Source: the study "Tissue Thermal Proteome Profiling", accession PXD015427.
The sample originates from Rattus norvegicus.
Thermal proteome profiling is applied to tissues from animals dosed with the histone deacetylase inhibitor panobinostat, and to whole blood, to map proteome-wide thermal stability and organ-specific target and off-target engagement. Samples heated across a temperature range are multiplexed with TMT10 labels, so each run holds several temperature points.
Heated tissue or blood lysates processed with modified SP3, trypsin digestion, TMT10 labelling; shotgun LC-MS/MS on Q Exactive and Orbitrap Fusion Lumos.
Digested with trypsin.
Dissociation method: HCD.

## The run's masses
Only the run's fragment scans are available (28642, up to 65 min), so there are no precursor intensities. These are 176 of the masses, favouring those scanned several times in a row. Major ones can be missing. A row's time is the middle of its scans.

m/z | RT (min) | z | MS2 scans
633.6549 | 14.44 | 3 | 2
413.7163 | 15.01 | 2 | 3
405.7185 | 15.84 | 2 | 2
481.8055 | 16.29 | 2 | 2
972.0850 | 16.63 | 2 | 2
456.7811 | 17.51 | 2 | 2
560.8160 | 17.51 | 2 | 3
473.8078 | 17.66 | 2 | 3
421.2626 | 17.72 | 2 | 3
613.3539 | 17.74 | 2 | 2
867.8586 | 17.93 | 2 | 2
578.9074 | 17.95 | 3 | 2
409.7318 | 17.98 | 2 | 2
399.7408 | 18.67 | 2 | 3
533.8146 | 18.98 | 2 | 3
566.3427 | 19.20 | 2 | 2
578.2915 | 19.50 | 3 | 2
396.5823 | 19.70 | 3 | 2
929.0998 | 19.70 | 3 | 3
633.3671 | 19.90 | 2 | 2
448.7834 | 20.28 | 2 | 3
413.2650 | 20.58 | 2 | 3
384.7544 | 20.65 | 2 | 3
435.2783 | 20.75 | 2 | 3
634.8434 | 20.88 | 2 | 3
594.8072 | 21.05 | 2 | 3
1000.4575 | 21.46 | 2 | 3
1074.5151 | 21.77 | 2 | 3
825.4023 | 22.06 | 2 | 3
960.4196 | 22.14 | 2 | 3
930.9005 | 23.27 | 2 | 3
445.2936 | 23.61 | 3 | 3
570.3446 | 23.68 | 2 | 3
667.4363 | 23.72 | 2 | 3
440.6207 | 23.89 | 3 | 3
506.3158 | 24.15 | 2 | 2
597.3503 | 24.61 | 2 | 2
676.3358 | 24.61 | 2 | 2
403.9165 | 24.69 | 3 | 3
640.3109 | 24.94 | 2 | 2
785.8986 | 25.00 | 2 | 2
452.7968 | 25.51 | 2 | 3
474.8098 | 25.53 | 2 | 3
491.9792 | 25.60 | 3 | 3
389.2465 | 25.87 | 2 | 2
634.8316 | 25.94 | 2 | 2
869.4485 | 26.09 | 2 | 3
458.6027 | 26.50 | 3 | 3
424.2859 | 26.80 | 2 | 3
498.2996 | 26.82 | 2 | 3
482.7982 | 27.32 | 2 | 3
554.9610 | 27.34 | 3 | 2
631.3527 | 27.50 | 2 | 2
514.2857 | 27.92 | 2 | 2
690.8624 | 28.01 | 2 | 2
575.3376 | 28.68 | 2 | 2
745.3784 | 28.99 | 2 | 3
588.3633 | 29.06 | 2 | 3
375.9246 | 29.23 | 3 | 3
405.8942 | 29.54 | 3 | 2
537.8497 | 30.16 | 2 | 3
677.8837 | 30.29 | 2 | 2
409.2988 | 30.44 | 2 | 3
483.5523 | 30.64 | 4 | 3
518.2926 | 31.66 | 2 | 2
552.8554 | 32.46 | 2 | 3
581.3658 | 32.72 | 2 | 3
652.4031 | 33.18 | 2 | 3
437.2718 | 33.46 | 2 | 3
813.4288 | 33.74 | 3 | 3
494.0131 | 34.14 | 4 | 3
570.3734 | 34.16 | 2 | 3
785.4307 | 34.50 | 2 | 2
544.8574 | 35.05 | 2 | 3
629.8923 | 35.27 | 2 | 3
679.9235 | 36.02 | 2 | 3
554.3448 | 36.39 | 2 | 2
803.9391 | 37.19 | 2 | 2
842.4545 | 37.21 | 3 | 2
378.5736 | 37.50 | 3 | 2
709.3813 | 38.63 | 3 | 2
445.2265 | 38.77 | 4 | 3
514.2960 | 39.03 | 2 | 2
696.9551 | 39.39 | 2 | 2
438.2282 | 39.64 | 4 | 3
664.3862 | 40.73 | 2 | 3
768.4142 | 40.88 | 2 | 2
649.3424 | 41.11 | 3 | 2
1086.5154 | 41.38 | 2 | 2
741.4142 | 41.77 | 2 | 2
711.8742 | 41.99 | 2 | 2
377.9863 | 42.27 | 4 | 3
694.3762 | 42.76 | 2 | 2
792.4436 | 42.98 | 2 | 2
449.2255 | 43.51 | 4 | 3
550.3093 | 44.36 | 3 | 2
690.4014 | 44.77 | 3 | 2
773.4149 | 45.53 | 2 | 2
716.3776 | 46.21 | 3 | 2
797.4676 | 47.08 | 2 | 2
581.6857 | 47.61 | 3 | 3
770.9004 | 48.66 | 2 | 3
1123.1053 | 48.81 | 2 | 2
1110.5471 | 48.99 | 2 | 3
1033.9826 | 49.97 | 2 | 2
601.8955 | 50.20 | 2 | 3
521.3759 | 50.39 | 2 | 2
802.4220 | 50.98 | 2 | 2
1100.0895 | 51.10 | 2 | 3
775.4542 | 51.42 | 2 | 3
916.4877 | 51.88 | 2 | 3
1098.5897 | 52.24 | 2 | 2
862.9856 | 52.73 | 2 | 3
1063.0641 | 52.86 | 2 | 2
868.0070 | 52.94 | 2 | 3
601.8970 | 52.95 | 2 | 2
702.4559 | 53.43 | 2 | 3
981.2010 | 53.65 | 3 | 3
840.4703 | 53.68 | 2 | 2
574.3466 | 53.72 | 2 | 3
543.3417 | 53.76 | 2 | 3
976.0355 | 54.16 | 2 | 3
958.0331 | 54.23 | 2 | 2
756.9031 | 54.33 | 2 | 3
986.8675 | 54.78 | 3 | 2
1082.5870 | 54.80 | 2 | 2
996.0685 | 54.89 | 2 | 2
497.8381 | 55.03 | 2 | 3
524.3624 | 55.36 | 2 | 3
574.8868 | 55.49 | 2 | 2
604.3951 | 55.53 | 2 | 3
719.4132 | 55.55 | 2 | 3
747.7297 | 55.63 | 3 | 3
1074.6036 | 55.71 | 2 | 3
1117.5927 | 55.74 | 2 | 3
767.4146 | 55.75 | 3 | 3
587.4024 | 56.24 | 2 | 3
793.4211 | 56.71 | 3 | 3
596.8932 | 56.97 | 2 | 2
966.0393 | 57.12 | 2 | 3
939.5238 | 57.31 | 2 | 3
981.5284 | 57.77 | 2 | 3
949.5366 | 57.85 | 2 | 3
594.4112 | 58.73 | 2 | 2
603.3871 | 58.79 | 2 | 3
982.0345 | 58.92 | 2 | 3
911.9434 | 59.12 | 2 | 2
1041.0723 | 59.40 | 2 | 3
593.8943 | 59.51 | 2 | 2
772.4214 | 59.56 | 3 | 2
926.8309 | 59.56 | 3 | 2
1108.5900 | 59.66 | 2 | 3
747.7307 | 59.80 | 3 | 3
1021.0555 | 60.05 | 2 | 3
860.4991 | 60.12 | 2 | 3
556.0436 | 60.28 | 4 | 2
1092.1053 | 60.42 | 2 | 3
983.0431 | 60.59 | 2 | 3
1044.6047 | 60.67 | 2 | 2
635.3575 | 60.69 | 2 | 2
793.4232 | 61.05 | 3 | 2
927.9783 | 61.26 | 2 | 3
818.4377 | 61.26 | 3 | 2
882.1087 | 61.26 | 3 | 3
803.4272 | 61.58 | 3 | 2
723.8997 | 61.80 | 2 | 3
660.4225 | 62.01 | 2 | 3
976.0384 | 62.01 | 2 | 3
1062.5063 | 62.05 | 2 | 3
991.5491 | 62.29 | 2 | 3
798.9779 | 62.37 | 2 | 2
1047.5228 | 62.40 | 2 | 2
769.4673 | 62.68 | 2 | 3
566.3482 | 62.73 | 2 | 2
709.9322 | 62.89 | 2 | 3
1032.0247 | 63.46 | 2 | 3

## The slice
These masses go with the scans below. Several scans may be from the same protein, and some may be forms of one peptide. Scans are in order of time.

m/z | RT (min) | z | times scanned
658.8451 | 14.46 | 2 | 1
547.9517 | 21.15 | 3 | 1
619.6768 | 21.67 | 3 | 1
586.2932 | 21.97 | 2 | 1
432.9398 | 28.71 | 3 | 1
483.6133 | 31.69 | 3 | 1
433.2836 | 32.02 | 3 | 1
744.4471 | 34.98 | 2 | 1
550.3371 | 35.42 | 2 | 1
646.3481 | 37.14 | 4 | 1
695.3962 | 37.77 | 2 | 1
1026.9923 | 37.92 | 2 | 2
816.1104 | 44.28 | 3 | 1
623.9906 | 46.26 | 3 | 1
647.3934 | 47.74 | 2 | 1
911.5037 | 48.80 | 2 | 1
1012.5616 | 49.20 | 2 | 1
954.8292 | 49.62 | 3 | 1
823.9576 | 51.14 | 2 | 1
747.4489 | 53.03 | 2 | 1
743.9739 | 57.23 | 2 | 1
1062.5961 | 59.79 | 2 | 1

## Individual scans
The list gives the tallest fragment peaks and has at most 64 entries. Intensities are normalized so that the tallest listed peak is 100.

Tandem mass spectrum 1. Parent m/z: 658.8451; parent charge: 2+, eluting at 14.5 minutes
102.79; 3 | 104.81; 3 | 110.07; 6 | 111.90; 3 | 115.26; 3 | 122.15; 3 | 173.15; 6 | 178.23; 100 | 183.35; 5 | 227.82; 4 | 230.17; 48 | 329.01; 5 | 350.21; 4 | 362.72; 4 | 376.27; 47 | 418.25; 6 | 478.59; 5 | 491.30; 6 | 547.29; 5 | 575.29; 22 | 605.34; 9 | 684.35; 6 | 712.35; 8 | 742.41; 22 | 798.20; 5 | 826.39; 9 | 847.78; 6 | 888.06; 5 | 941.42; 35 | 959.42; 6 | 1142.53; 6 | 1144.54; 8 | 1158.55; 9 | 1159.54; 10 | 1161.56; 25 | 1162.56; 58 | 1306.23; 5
Best match: [TMT6plex]-SEEHNDK[TMT6plex]
Confidence: fairly confident
Protein: Arginine/serine-rich coiled-coil protein 2 (Rsrc2, Q5PQR4)
Ion assignments:
376.27: y1+
491.30: y2+
605.34: y3+
742.41: y4+
575.29: b3+
712.35: b4+
826.39: b5+
941.42: b6+
418.25: a2+
547.29: a3+
684.35: a4+
110.07: immonium H
230.17: tag ion

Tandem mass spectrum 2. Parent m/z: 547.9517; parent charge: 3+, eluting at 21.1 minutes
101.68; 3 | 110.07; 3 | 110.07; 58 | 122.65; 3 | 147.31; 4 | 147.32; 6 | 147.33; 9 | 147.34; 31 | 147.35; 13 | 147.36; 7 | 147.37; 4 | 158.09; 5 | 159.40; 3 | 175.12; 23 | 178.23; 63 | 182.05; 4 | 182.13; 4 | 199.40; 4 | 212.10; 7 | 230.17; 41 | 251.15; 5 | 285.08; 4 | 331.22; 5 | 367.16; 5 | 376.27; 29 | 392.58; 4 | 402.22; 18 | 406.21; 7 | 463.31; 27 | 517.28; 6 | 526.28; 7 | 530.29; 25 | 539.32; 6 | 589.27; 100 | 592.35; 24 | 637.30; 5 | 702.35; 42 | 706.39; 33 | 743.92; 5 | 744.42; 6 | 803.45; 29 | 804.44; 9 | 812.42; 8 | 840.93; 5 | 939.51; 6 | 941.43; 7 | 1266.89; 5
Best match: [TMT6plex]-EDDLHPNESK[TMT6plex]
Confidence: fairly confident
Protein: S100P-binding protein (S100pbp, A6ISH8)
Ion assignments:
376.27: y1+
463.31: y2+
592.35: y3+
706.39: y4+
803.45: y5+
402.22: y5++
589.27: b3+
702.35: b4+
331.22: a1+
212.10: int. PN
251.15: int. LH
110.07: immonium H
230.17: tag ion

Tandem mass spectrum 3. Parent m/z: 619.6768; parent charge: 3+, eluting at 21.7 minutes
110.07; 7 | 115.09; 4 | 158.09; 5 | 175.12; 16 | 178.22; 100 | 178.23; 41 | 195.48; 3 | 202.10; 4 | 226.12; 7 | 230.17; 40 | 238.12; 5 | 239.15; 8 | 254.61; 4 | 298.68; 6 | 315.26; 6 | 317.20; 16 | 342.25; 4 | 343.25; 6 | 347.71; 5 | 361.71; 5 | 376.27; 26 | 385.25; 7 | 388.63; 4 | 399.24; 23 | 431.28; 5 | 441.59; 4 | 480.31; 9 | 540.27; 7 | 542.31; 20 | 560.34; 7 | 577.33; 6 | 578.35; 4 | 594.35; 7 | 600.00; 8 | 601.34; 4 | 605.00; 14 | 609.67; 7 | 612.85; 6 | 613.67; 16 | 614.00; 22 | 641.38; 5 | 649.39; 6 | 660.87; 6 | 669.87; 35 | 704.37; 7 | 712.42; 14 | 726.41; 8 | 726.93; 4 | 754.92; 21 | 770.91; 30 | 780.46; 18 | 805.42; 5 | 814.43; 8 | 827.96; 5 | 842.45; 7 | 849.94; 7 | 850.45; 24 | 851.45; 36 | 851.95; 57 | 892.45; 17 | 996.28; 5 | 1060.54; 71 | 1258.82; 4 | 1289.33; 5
Best match: [TMT6plex]-SPQVRPASTANLGSSR
Confidence: confident
Protein: Treacher Collins Franceschetti syndrome 1, homolog (Predicted), isoform CRA_a (Tcof1_predicted, A6IXE0)
Ion assignments:
175.12: y1+
704.37: y7+
805.42: y8+
892.45: y9+
1060.54: y11+
770.91: y15++
317.20: b1+
542.31: b3+
641.38: b4+
399.24: b5++
577.33: b9++
612.85: b10++
669.87: b11++
726.41: b12++
754.92: b13++
158.09: y1-NH3+
780.46: b5-NH3+
660.87: b11-H2O++
613.67: precursor-H2O+++
614.00: precursor-NH3+++
230.17: tag ion

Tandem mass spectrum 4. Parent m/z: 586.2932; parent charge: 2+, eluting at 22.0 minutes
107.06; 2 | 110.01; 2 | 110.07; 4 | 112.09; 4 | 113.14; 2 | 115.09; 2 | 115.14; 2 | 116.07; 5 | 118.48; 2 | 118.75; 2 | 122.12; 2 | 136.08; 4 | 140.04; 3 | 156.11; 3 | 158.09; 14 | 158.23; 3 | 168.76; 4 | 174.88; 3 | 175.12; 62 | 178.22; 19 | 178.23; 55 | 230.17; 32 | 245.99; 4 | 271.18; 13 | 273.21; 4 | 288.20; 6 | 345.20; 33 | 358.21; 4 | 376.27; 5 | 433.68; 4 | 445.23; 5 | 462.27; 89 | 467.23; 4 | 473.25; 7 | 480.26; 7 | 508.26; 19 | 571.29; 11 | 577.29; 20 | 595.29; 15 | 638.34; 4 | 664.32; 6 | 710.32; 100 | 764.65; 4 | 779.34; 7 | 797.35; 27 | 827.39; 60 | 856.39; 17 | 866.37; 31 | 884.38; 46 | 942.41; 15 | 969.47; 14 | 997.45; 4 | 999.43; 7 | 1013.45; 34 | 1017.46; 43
Best match: [TMT6plex]-DYSDSSLR
Confidence: confident
Protein: Tankyrase 1 binding protein 1 (Tnks1bp1, D3ZF26)
Ion assignments:
175.12: y1+
288.20: y2+
462.27: y4+
577.29: y5+
664.32: y6+
827.39: y7+
345.20: b1+
508.26: b2+
595.29: b3+
710.32: b4+
797.35: b5+
884.38: b6+
158.09: y1-NH3+
271.18: y2-NH3+
358.21: y3-NH3+
445.23: y4-NH3+
779.34: b5-H2O+
866.37: b6-H2O+
480.26: a2+
856.39: a6+
112.09: immonium R-NH3
136.08: immonium Y
230.17: tag ion

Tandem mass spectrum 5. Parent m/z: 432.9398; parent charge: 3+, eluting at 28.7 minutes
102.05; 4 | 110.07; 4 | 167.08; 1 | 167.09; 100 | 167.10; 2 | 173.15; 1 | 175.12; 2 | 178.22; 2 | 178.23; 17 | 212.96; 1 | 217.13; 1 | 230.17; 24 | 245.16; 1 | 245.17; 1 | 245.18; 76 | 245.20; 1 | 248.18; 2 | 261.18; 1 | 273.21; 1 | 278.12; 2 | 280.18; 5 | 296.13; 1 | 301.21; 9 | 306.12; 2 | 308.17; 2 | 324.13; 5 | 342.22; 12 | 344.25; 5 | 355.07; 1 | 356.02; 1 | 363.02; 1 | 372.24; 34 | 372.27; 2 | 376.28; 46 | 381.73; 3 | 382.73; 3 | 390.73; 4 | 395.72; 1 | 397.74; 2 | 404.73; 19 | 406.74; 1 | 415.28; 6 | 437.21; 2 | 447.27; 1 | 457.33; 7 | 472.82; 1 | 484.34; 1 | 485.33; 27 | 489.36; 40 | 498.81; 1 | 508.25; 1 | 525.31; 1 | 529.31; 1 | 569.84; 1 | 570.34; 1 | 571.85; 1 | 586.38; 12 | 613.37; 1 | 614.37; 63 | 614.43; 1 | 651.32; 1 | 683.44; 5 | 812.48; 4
Best match: none found

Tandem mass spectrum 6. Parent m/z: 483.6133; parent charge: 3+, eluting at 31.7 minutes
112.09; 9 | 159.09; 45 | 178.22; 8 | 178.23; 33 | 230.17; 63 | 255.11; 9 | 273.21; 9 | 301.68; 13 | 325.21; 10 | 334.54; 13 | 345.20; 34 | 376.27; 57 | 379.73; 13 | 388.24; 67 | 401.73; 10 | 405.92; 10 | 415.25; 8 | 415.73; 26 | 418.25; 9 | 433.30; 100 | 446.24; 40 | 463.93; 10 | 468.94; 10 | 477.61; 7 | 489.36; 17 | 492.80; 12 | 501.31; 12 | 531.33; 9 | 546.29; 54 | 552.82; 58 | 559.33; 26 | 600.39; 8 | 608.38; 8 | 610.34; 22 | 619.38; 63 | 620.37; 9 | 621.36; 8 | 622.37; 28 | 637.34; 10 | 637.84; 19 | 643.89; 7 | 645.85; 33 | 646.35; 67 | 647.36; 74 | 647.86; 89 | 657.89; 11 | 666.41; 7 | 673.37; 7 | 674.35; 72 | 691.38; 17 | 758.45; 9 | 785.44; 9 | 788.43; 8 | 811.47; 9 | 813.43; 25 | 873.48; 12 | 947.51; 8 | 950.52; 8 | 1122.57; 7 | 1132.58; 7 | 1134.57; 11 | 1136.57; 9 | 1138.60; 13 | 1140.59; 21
Best match: [TMT6plex]-DTIDRWGK[TMT6plex]
Confidence: confident
Protein: Corticosteroid-binding globulin (Serpina6, P31211)
Ion assignments:
376.27: y1+
433.30: y2+
619.38: y3+
388.24: y4++
552.82: y7++
345.20: b1+
446.24: b2+
559.33: b3+
674.35: b4+
415.73: b5++
301.68: y3-NH3++
758.45: y4-NH3+
379.73: y4-NH3++
873.48: y5-NH3+
813.43: b5-NH3+
418.25: a2+
531.33: a3+
477.61: precursor-H2O+++
112.09: immonium R-NH3
159.09: immonium W
230.17: tag ion

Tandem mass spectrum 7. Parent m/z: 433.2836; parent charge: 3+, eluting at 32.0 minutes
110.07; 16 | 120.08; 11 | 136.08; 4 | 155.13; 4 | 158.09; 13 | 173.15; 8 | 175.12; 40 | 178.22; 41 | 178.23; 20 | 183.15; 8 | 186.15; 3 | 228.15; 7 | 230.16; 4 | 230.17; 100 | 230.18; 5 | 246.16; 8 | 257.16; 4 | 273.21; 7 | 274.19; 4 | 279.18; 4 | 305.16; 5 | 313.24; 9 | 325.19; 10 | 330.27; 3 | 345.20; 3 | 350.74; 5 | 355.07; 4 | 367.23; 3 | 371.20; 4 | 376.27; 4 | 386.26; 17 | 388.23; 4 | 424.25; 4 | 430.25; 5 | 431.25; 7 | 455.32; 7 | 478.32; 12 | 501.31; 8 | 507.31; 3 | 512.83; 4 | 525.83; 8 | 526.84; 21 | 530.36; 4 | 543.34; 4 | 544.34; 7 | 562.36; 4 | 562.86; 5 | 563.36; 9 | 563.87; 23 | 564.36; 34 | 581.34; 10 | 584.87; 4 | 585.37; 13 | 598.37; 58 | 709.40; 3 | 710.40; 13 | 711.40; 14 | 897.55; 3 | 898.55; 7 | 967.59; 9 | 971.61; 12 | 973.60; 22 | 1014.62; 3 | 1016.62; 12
Best match: [TMT6plex]-P[Oxidation]K[TMT6plex]PINVR
Confidence: fairly confident
Protein: Ezrin (Ezr, P31977)
Ion assignments:
175.12: y1+
274.19: y2+
388.23: y3+
501.31: y4+
598.37: y5+
478.32: y6++
350.74: b2++
512.83: b5++
562.36: b6++
158.09: y1-NH3+
257.16: y2-NH3+
371.20: y3-NH3+
581.34: y5-NH3+
325.19: int. PIN
424.25: int. PINV
230.17: tag ion
562.86: b6++ M+1

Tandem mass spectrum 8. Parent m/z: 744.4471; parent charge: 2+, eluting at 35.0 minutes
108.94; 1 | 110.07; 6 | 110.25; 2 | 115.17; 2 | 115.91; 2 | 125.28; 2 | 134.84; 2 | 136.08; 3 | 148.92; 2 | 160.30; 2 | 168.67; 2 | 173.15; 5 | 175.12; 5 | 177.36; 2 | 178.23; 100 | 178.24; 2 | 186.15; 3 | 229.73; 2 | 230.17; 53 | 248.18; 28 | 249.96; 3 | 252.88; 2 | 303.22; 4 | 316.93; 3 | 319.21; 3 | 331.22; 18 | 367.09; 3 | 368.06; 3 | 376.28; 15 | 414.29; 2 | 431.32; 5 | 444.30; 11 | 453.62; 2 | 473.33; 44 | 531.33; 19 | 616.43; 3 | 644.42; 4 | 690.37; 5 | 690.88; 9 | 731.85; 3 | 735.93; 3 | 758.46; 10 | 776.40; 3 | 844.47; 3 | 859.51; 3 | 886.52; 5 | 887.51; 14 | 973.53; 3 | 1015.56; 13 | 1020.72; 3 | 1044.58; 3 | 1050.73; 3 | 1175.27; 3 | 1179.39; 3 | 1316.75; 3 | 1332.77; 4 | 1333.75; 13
Best match: [TMT6plex]-TLSINEQPK[TMT6plex]
Confidence: confident
Protein: Sterile alpha motif domain containing 9 like (Samd9l, A0A8I6AKY8)
Ion assignments:
376.28: y1+
473.33: y2+
844.47: y5+
1044.58: y7+
331.22: b1+
444.30: b2+
531.33: b3+
644.42: b4+
758.46: b5+
887.51: b6+
1015.56: b7+
303.22: a1+
616.43: a4+
859.51: a6+
735.93: precursor-NH3++
230.17: tag ion

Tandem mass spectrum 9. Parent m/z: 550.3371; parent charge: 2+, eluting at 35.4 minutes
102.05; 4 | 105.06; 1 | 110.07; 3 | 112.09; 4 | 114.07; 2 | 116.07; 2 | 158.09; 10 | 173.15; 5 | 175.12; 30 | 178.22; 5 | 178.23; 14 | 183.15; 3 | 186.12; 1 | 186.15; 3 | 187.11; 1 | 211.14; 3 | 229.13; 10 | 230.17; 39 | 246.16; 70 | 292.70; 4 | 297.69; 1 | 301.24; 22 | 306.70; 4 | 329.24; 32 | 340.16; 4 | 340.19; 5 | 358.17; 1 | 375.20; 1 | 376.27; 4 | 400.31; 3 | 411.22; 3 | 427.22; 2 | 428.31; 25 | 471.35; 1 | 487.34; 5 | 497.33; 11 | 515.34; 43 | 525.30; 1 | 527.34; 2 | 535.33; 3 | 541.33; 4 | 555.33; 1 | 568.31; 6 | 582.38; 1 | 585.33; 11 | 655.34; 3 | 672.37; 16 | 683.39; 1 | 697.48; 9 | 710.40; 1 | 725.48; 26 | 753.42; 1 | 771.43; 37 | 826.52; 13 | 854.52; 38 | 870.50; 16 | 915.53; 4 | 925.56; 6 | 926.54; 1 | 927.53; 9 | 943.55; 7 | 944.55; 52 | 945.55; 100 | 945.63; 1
Best match: [TMT6plex]-VVSPLEAR
Confidence: confident
Protein: Mitofusin-1 (Mfn1, Q8R4Z9)
Ion assignments:
175.12: y1+
246.16: y2+
375.20: y3+
585.33: y5+
672.37: y6+
771.43: y7+
329.24: b1+
428.31: b2+
515.34: b3+
725.48: b5+
854.52: b6+
925.56: b7+
158.09: y1-NH3+
229.13: y2-NH3+
358.17: y3-NH3+
568.31: y5-NH3+
655.34: y6-NH3+
753.42: y7-H2O+
497.33: b3-H2O+
301.24: a1+
400.31: a2+
487.34: a3+
697.48: a5+
826.52: a6+
541.33: precursor-H2O++
183.15: int. PL-CO
187.11: int. VS
211.14: int. PL
340.19: int. PLE
411.22: int. PLEA
427.22: int. SPLE
102.05: immonium E
112.09: immonium R-NH3
230.17: tag ion

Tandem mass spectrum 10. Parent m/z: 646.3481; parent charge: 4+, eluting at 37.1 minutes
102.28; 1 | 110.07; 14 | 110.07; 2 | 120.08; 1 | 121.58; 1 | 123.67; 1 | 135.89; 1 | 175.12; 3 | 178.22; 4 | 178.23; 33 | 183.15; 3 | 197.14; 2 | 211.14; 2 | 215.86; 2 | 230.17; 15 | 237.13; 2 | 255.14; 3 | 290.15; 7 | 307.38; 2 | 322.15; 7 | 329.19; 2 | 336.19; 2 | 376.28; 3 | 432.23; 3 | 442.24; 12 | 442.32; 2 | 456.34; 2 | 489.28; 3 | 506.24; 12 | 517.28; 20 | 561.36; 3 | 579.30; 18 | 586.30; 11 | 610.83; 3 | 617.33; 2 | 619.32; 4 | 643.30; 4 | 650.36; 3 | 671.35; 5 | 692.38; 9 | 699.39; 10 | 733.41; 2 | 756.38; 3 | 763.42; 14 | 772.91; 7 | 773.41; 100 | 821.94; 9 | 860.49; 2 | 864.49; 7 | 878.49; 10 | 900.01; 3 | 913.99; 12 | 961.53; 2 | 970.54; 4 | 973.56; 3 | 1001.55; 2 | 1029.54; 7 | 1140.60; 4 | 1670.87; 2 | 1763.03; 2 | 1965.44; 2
Best match: [TMT6plex]-SAEPGPQAPRPLDPLALHSM[Oxidation]PR
Confidence: fairly confident
Protein: E3 SUMO-protein ligase PIAS4 (Pias4, A0A8I6A8J3)
Ion assignments:
175.12: y1+
506.24: y4+
643.30: y5+
322.15: y5++
756.38: y6+
517.28: b3+
610.83: b10++
773.41: b13++
821.94: b14++
878.49: b15++
913.99: b16++
970.54: b17++
255.14: y2-NH3+
442.24: y4-CH4SO+
579.30: y5-CH4SO+
290.15: y5-CH4SO++
692.38: y6-CH4SO+
763.42: y7-CH4SO+
973.56: y9-CH4SO+
961.53: b17-H2O++
489.28: a3+
183.15: int. PL-CO
211.14: int. PL
110.07: immonium H
230.17: tag ion

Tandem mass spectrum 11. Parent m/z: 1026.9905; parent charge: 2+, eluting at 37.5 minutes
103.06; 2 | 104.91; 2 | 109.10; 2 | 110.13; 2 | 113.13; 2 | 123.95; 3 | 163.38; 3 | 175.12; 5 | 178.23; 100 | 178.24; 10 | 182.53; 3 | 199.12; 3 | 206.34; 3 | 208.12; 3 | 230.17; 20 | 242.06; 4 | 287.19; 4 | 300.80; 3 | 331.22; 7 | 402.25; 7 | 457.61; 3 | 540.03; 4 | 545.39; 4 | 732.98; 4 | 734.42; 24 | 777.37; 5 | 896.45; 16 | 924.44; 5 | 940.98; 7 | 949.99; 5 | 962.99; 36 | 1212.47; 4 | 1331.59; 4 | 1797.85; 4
Best match: [TMT6plex]-TAC[Carbamidomethyl]TNFM[Oxidation]M[Oxidation]TPYVVTR
Confidence: fairly confident
Protein: Mitogen-activated protein kinase 9 (Mapk9, P49186)
Ion assignments:
175.12: y1+
734.42: y6+
331.22: b1+
402.25: b2+
777.37: b5+
924.44: b6+
896.45: a6+
230.17: tag ion

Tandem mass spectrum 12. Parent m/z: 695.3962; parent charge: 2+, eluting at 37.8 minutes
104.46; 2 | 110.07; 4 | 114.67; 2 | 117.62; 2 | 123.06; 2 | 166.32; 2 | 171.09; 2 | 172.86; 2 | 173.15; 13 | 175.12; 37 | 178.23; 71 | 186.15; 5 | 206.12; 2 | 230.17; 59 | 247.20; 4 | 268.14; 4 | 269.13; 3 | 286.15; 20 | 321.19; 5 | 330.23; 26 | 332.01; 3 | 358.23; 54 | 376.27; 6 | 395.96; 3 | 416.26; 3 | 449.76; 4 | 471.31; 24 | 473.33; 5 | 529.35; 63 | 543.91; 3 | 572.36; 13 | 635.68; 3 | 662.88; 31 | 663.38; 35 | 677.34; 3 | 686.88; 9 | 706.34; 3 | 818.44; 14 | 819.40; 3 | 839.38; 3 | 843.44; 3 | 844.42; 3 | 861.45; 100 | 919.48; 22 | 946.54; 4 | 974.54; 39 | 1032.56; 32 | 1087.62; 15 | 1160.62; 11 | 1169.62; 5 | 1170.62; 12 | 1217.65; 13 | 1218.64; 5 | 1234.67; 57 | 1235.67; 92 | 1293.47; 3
Best match: [TMT6plex]-QLTSSDLLQR
Confidence: confident
Protein: E3 SUMO-protein ligase PIAS4 (Pias4, A0A8I6A8J3)
Ion assignments:
175.12: y1+
416.26: y3+
529.35: y4+
818.44: y7+
919.48: y8+
1032.56: y9+
358.23: b1+
471.31: b2+
572.36: b3+
861.45: b6+
974.54: b7+
1087.62: b8+
286.15: y2-NH3+
843.44: b6-H2O+
844.42: b6-NH3+
330.23: a1+
946.54: a7+
686.88: precursor-NH3++
230.17: tag ion

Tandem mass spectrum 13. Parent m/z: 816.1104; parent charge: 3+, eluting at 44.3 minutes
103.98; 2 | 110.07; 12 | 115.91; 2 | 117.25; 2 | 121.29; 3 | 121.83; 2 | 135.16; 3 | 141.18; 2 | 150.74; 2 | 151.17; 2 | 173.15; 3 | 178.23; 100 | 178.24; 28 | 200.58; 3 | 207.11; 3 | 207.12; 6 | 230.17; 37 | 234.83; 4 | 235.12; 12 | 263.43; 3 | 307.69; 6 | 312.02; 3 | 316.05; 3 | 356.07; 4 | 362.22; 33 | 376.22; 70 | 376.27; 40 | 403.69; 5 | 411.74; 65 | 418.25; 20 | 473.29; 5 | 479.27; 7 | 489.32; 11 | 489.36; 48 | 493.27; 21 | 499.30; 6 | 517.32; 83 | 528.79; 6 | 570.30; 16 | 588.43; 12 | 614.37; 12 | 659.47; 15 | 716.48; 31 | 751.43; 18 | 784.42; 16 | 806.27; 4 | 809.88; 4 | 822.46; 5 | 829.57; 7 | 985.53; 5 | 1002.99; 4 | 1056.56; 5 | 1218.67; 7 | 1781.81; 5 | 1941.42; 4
Best match: [TMT6plex]-STVPHAYATANC[Carbamidomethyl]DLGAVLK[TMT6plex]
Confidence: confident
Protein: Ac1164 (Pdhx, Q7TQ85)
Ion assignments:
376.27: y1+
489.36: y2+
588.43: y3+
659.47: y4+
716.48: y5+
829.57: y6+
1218.67: y9+
418.25: b2+
517.32: b3+
614.37: b4+
751.43: b5+
376.22: b5++
822.46: b6+
411.74: b6++
985.53: b7+
493.27: b7++
1056.56: b8+
528.79: b8++
499.30: b3-H2O+
570.30: b9-H2O++
489.32: a3+
207.12: int. PH-CO
235.12: int. PH
110.07: immonium H
230.17: tag ion

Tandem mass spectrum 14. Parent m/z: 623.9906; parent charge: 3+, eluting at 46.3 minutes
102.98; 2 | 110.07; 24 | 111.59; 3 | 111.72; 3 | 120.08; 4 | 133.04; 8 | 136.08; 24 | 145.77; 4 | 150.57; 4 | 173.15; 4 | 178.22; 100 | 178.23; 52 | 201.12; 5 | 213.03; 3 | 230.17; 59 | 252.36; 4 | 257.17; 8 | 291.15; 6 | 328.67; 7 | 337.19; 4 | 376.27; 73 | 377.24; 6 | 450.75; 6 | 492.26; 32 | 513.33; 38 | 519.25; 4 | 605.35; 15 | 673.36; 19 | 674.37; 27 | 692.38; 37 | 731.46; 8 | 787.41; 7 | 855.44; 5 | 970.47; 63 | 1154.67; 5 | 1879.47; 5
Best match: [TMT6plex]-FDLSYDLNC[Carbamidomethyl]HK[TMT6plex]
Confidence: confident
Protein: Mitofusin-1 (Mfn1, Q8R4Z9)
Ion assignments:
376.27: y1+
513.33: y2+
257.17: y2++
673.36: y3+
337.19: y3++
787.41: y4+
450.75: y5++
377.24: b1+
492.26: b2+
605.35: b3+
692.38: b4+
855.44: b5+
970.47: b6+
328.67: y3-NH3++
674.37: b4-H2O+
201.12: int. LS
110.07: immonium H
120.08: immonium F
133.04: immonium C(cam)
136.08: immonium Y
230.17: tag ion

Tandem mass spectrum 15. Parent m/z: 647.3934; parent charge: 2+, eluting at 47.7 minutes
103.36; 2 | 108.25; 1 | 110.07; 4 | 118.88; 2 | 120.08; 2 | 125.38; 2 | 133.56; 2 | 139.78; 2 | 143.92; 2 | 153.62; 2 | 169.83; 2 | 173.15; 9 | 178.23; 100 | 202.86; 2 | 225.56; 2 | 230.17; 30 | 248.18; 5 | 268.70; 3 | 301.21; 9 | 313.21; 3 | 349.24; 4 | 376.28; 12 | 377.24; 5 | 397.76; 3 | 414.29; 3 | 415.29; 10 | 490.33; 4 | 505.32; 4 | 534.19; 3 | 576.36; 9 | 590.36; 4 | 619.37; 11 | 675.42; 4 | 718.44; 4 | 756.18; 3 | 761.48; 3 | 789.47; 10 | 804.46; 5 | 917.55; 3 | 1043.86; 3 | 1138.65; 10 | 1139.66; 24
Best match: [TMT6plex]-FLEVAEK[TMT6plex]
Confidence: confident
Protein: Sterile alpha motif domain containing 9 like (Samd9l, A0A8I6AKY8)
Ion assignments:
376.28: y1+
505.32: y2+
576.36: y3+
675.42: y4+
804.46: y5+
917.55: y6+
377.24: b1+
490.33: b2+
619.37: b3+
718.44: b4+
789.47: b5+
349.24: a1+
761.48: a5+
120.08: immonium F
230.17: tag ion

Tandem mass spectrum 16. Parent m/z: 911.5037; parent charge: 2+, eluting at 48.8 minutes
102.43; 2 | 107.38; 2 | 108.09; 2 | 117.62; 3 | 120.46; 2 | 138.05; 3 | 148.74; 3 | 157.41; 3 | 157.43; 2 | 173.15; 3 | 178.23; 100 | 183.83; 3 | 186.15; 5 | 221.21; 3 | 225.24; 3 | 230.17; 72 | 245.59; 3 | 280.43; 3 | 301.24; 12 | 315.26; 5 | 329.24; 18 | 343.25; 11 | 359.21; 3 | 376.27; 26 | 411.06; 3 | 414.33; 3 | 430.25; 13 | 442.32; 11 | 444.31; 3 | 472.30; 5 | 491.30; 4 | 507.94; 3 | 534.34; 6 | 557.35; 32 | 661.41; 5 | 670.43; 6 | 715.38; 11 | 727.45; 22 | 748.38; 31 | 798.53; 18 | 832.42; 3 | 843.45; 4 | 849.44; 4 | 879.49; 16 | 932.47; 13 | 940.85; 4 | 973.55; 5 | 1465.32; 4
Best match: [TMT6plex]-VIDLGVM[Oxidation]TPC[Carbamidomethyl]DK[TMT6plex]
Confidence: fairly confident
Protein: Methionine synthase (Mtr, Q9Z2Q4)
Ion assignments:
376.27: y1+
491.30: y2+
748.38: y4+
849.44: y5+
329.24: b1+
442.32: b2+
557.35: b3+
670.43: b4+
727.45: b5+
973.55: b7+
932.47: y6-CH4SO+
301.24: a1+
414.33: a2+
879.49: precursor-CH4SO++
230.17: tag ion

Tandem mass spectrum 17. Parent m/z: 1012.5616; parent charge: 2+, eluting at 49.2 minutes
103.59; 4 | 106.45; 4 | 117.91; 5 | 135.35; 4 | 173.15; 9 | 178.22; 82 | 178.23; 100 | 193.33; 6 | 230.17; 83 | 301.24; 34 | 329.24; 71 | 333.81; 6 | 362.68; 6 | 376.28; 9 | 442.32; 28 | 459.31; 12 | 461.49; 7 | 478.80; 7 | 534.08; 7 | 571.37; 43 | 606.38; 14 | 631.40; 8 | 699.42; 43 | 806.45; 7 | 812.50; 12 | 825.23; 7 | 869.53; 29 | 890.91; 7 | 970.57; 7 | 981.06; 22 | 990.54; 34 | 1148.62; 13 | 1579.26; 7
Best match: [TMT6plex]-VIEQLGTPSAEFM[Oxidation]K[TMT6plex]
Confidence: confident
Protein: Mitogen-activated protein kinase 9 (Mapk9, P49186)
Ion assignments:
376.28: y1+
329.24: b1+
442.32: b2+
571.37: b3+
699.42: b4+
812.50: b5+
869.53: b6+
970.57: b7+
459.31: y2-CH4SO+
606.38: y3-CH4SO+
990.54: y7-CH4SO+
1148.62: y9-CH4SO+
301.24: a1+
230.17: tag ion

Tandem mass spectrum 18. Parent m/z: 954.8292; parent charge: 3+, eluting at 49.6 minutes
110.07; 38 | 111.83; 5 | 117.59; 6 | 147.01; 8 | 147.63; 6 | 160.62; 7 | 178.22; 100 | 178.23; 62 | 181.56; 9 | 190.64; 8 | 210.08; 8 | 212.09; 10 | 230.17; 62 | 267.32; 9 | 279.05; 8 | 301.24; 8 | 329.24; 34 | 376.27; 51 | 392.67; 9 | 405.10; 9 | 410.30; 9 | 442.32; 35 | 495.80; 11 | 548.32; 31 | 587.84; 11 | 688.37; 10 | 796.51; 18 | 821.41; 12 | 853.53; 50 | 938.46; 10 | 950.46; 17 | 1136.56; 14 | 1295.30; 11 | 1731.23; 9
Best match: [TMT6plex]-VLPSGIGHTTNC[Carbamidomethyl]FLSVEGTDGDK[TMT6plex]
Confidence: fairly confident
Protein: Mitofusin-1 (Mfn1, Q8R4Z9)
Ion assignments:
376.27: y1+
548.32: y3+
821.41: y6+
950.46: y7+
1136.56: y9+
329.24: b1+
442.32: b2+
796.51: b6+
853.53: b7+
495.80: b8++
587.84: b10-H2O++
301.24: a1+
110.07: immonium H
230.17: tag ion

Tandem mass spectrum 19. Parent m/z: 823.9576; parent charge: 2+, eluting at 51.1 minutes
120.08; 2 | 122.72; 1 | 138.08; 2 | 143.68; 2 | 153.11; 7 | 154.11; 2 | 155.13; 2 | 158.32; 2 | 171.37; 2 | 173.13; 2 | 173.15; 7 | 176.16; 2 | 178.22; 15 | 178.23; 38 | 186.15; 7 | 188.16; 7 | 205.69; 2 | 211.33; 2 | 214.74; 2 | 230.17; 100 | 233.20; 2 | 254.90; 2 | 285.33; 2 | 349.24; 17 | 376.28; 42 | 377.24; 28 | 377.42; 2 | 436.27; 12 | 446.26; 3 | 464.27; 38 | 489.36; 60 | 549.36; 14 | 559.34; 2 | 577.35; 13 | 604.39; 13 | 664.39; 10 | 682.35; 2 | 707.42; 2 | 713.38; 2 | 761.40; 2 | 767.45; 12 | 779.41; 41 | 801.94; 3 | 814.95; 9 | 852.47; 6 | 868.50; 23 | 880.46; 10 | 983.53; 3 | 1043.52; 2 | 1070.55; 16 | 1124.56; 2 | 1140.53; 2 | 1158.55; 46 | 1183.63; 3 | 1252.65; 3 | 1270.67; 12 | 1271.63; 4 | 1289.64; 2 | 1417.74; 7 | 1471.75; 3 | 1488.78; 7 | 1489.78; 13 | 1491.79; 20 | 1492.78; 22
Best match: [TMT6plex]-FSISDTYDLK[TMT6plex]
Confidence: confident
Protein: Corticosteroid-binding globulin (Serpina6, P31211)
Ion assignments:
376.28: y1+
489.36: y2+
604.39: y3+
767.45: y4+
868.50: y5+
983.53: y6+
1070.55: y7+
1183.63: y8+
1270.67: y9+
377.24: b1+
464.27: b2+
577.35: b3+
664.39: b4+
779.41: b5+
880.46: b6+
1043.52: b7+
1158.55: b8+
1271.63: b9+
1252.65: y9-H2O+
446.26: b2-H2O+
559.34: b3-H2O+
761.40: b5-H2O+
1140.53: b8-H2O+
349.24: a1+
436.27: a2+
549.36: a3+
852.47: a6+
814.95: precursor-H2O++
120.08: immonium F
230.17: tag ion

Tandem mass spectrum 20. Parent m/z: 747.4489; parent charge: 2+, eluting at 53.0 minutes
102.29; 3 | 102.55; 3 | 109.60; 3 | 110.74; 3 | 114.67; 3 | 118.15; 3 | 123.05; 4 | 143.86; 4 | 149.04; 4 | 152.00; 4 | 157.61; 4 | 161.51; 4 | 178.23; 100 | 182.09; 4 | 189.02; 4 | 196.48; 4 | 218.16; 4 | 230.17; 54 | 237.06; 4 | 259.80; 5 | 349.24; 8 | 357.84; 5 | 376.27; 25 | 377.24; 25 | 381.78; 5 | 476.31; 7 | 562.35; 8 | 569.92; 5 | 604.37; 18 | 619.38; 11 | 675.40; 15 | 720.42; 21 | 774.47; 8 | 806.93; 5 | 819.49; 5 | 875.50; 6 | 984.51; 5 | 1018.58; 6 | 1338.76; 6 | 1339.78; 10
Best match: [TMT6plex]-FVQAVTGWK[TMT6plex]
Confidence: confident
Protein: Angiotensinogen (Agt, P01015)
Ion assignments:
376.27: y1+
562.35: y2+
619.38: y3+
720.42: y4+
819.49: y5+
1018.58: y7+
377.24: b1+
476.31: b2+
604.37: b3+
675.40: b4+
774.47: b5+
349.24: a1+
230.17: tag ion

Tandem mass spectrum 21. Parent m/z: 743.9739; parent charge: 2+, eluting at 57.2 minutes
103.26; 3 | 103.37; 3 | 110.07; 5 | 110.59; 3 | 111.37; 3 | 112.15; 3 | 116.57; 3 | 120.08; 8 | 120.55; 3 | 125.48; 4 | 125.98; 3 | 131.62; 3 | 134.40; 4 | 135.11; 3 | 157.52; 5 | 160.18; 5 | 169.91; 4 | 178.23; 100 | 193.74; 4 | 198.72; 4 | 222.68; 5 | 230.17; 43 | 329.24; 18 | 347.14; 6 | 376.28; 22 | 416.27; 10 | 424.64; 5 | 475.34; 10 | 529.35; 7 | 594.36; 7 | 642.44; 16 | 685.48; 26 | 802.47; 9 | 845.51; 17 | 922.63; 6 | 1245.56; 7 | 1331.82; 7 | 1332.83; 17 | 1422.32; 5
Best match: [TMT6plex]-VSLIC[Carbamidomethyl]PLVK[TMT6plex]
Confidence: confident
Protein: E3 SUMO-protein ligase PIAS4 (Pias4, A0A8I6A8J3)
Ion assignments:
376.28: y1+
475.34: y2+
685.48: y4+
845.51: y5+
329.24: b1+
416.27: b2+
529.35: b3+
642.44: b4+
802.47: b5+
230.17: tag ion

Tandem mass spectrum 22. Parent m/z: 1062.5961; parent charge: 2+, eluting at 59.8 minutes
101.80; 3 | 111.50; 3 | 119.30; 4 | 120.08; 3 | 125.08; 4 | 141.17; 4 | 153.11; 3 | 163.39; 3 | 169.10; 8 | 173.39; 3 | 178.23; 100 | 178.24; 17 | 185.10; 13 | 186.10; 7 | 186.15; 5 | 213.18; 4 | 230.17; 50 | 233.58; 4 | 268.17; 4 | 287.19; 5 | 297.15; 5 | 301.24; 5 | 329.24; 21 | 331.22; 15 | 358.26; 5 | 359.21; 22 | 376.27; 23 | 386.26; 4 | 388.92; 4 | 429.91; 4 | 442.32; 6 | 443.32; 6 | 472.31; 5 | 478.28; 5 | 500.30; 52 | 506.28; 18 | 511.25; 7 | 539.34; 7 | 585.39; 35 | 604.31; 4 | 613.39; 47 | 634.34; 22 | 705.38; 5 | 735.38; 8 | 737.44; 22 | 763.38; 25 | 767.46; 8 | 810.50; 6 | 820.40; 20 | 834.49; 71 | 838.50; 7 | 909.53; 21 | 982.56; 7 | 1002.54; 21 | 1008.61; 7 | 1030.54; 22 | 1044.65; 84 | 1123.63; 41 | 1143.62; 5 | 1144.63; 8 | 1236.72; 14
Best match: [TMT6plex]-EFQEGPLLFPPTYK[TMT6plex]
Confidence: confident
Protein: Inositol polyphosphate 5-phosphatase K (Inpp5k, Q5XIU8)
Ion assignments:
376.27: y1+
539.34: y2+
737.44: y4+
834.49: y5+
359.21: b1+
506.28: b2+
634.34: b3+
763.38: b4+
820.40: b5+
1030.54: b7+
1143.62: b8+
358.26: y1-H2O+
331.22: a1+
478.28: a2+
735.38: a4+
1002.54: a7+
268.17: int. GPL
120.08: immonium F
230.17: tag ion

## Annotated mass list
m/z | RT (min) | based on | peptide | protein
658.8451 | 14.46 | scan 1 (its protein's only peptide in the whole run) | [TMT6plex]-SEEHNDK[TMT6plex] | Rsrc2 (rests on one peptide)
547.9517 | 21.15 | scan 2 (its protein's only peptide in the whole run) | [TMT6plex]-EDDLHPNESK[TMT6plex] | S100pbp (rests on one peptide)
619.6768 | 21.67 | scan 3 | [TMT6plex]-SPQVRPASTANLGSSR | Treacher Collins Franceschetti syndrome 1, homolog (Predicted), isoform CRA_a (A6IXE0)
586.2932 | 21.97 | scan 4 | [TMT6plex]-DYSDSSLR | Tnks1bp1
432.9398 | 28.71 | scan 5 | unknown | -
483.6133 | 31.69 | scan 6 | [TMT6plex]-DTIDRWGK[TMT6plex] | Serpina6
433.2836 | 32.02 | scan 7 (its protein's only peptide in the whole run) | [TMT6plex]-P[Oxidation]K[TMT6plex]PINVR | Ezr (rests on one peptide)
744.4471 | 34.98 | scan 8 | [TMT6plex]-TLSINEQPK[TMT6plex] | Samd9l
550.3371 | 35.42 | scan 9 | [TMT6plex]-VVSPLEAR | Mfn1
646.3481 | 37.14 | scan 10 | [TMT6plex]-SAEPGPQAPRPLDPLALHSM[Oxidation]PR | Pias4
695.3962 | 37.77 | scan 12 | [TMT6plex]-QLTSSDLLQR | Pias4
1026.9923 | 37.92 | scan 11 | [TMT6plex]-TAC[Carbamidomethyl]TNFM[Oxidation]M[Oxidation]TPYVVTR | Mapk9
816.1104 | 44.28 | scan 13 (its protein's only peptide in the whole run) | [TMT6plex]-STVPHAYATANC[Carbamidomethyl]DLGAVLK[TMT6plex] | Pdhx (rests on one peptide)
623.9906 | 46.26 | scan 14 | [TMT6plex]-FDLSYDLNC[Carbamidomethyl]HK[TMT6plex] | Mfn1
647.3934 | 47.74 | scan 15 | [TMT6plex]-FLEVAEK[TMT6plex] | Samd9l
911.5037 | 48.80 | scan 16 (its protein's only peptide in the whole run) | [TMT6plex]-VIDLGVM[Oxidation]TPC[Carbamidomethyl]DK[TMT6plex] | Mtr (rests on one peptide)
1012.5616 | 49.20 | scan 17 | [TMT6plex]-VIEQLGTPSAEFM[Oxidation]K[TMT6plex] | Mapk9
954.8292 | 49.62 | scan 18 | [TMT6plex]-VLPSGIGHTTNC[Carbamidomethyl]FLSVEGTDGDK[TMT6plex] | Mfn1
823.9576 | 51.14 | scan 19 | [TMT6plex]-FSISDTYDLK[TMT6plex] | Serpina6
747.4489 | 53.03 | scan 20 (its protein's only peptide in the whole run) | [TMT6plex]-FVQAVTGWK[TMT6plex] | Agt (rests on one peptide)
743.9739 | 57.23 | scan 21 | [TMT6plex]-VSLIC[Carbamidomethyl]PLVK[TMT6plex] | Pias4
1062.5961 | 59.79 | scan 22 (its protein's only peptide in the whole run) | [TMT6plex]-EFQEGPLLFPPTYK[TMT6plex] | Inpp5k (rests on one peptide)

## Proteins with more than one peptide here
- Scans 6 and 19: 2 peptides of Corticosteroid-binding globulin (Serpina6, P31211). These scans cover residues 275-282 and 296-305 of its 396 residues.
- Scans 8 and 15: 2 peptides of Sterile alpha motif domain containing 9 like (Samd9l, A0A8I6AKY8). These scans cover residues 93-101 and 1142-1148 of its 1574 residues.
- Scans 9, 14 and 18: 3 peptides of Mitofusin-1 (Mfn1, Q8R4Z9). These scans cover residues 100-122, 270-277 and 501-511 of its 741 residues.
- Scans 10, 12 and 21: 3 peptides of E3 SUMO-protein ligase PIAS4 (Pias4, A0A8I6A8J3). These scans cover residues 70-91, 271-280 and 315-323 of its 507 residues.
- Scans 11 and 17: 2 peptides of Mitogen-activated protein kinase 9 (Mapk9, P49186). These scans cover residues 175-189 and 237-250 of its 423 residues.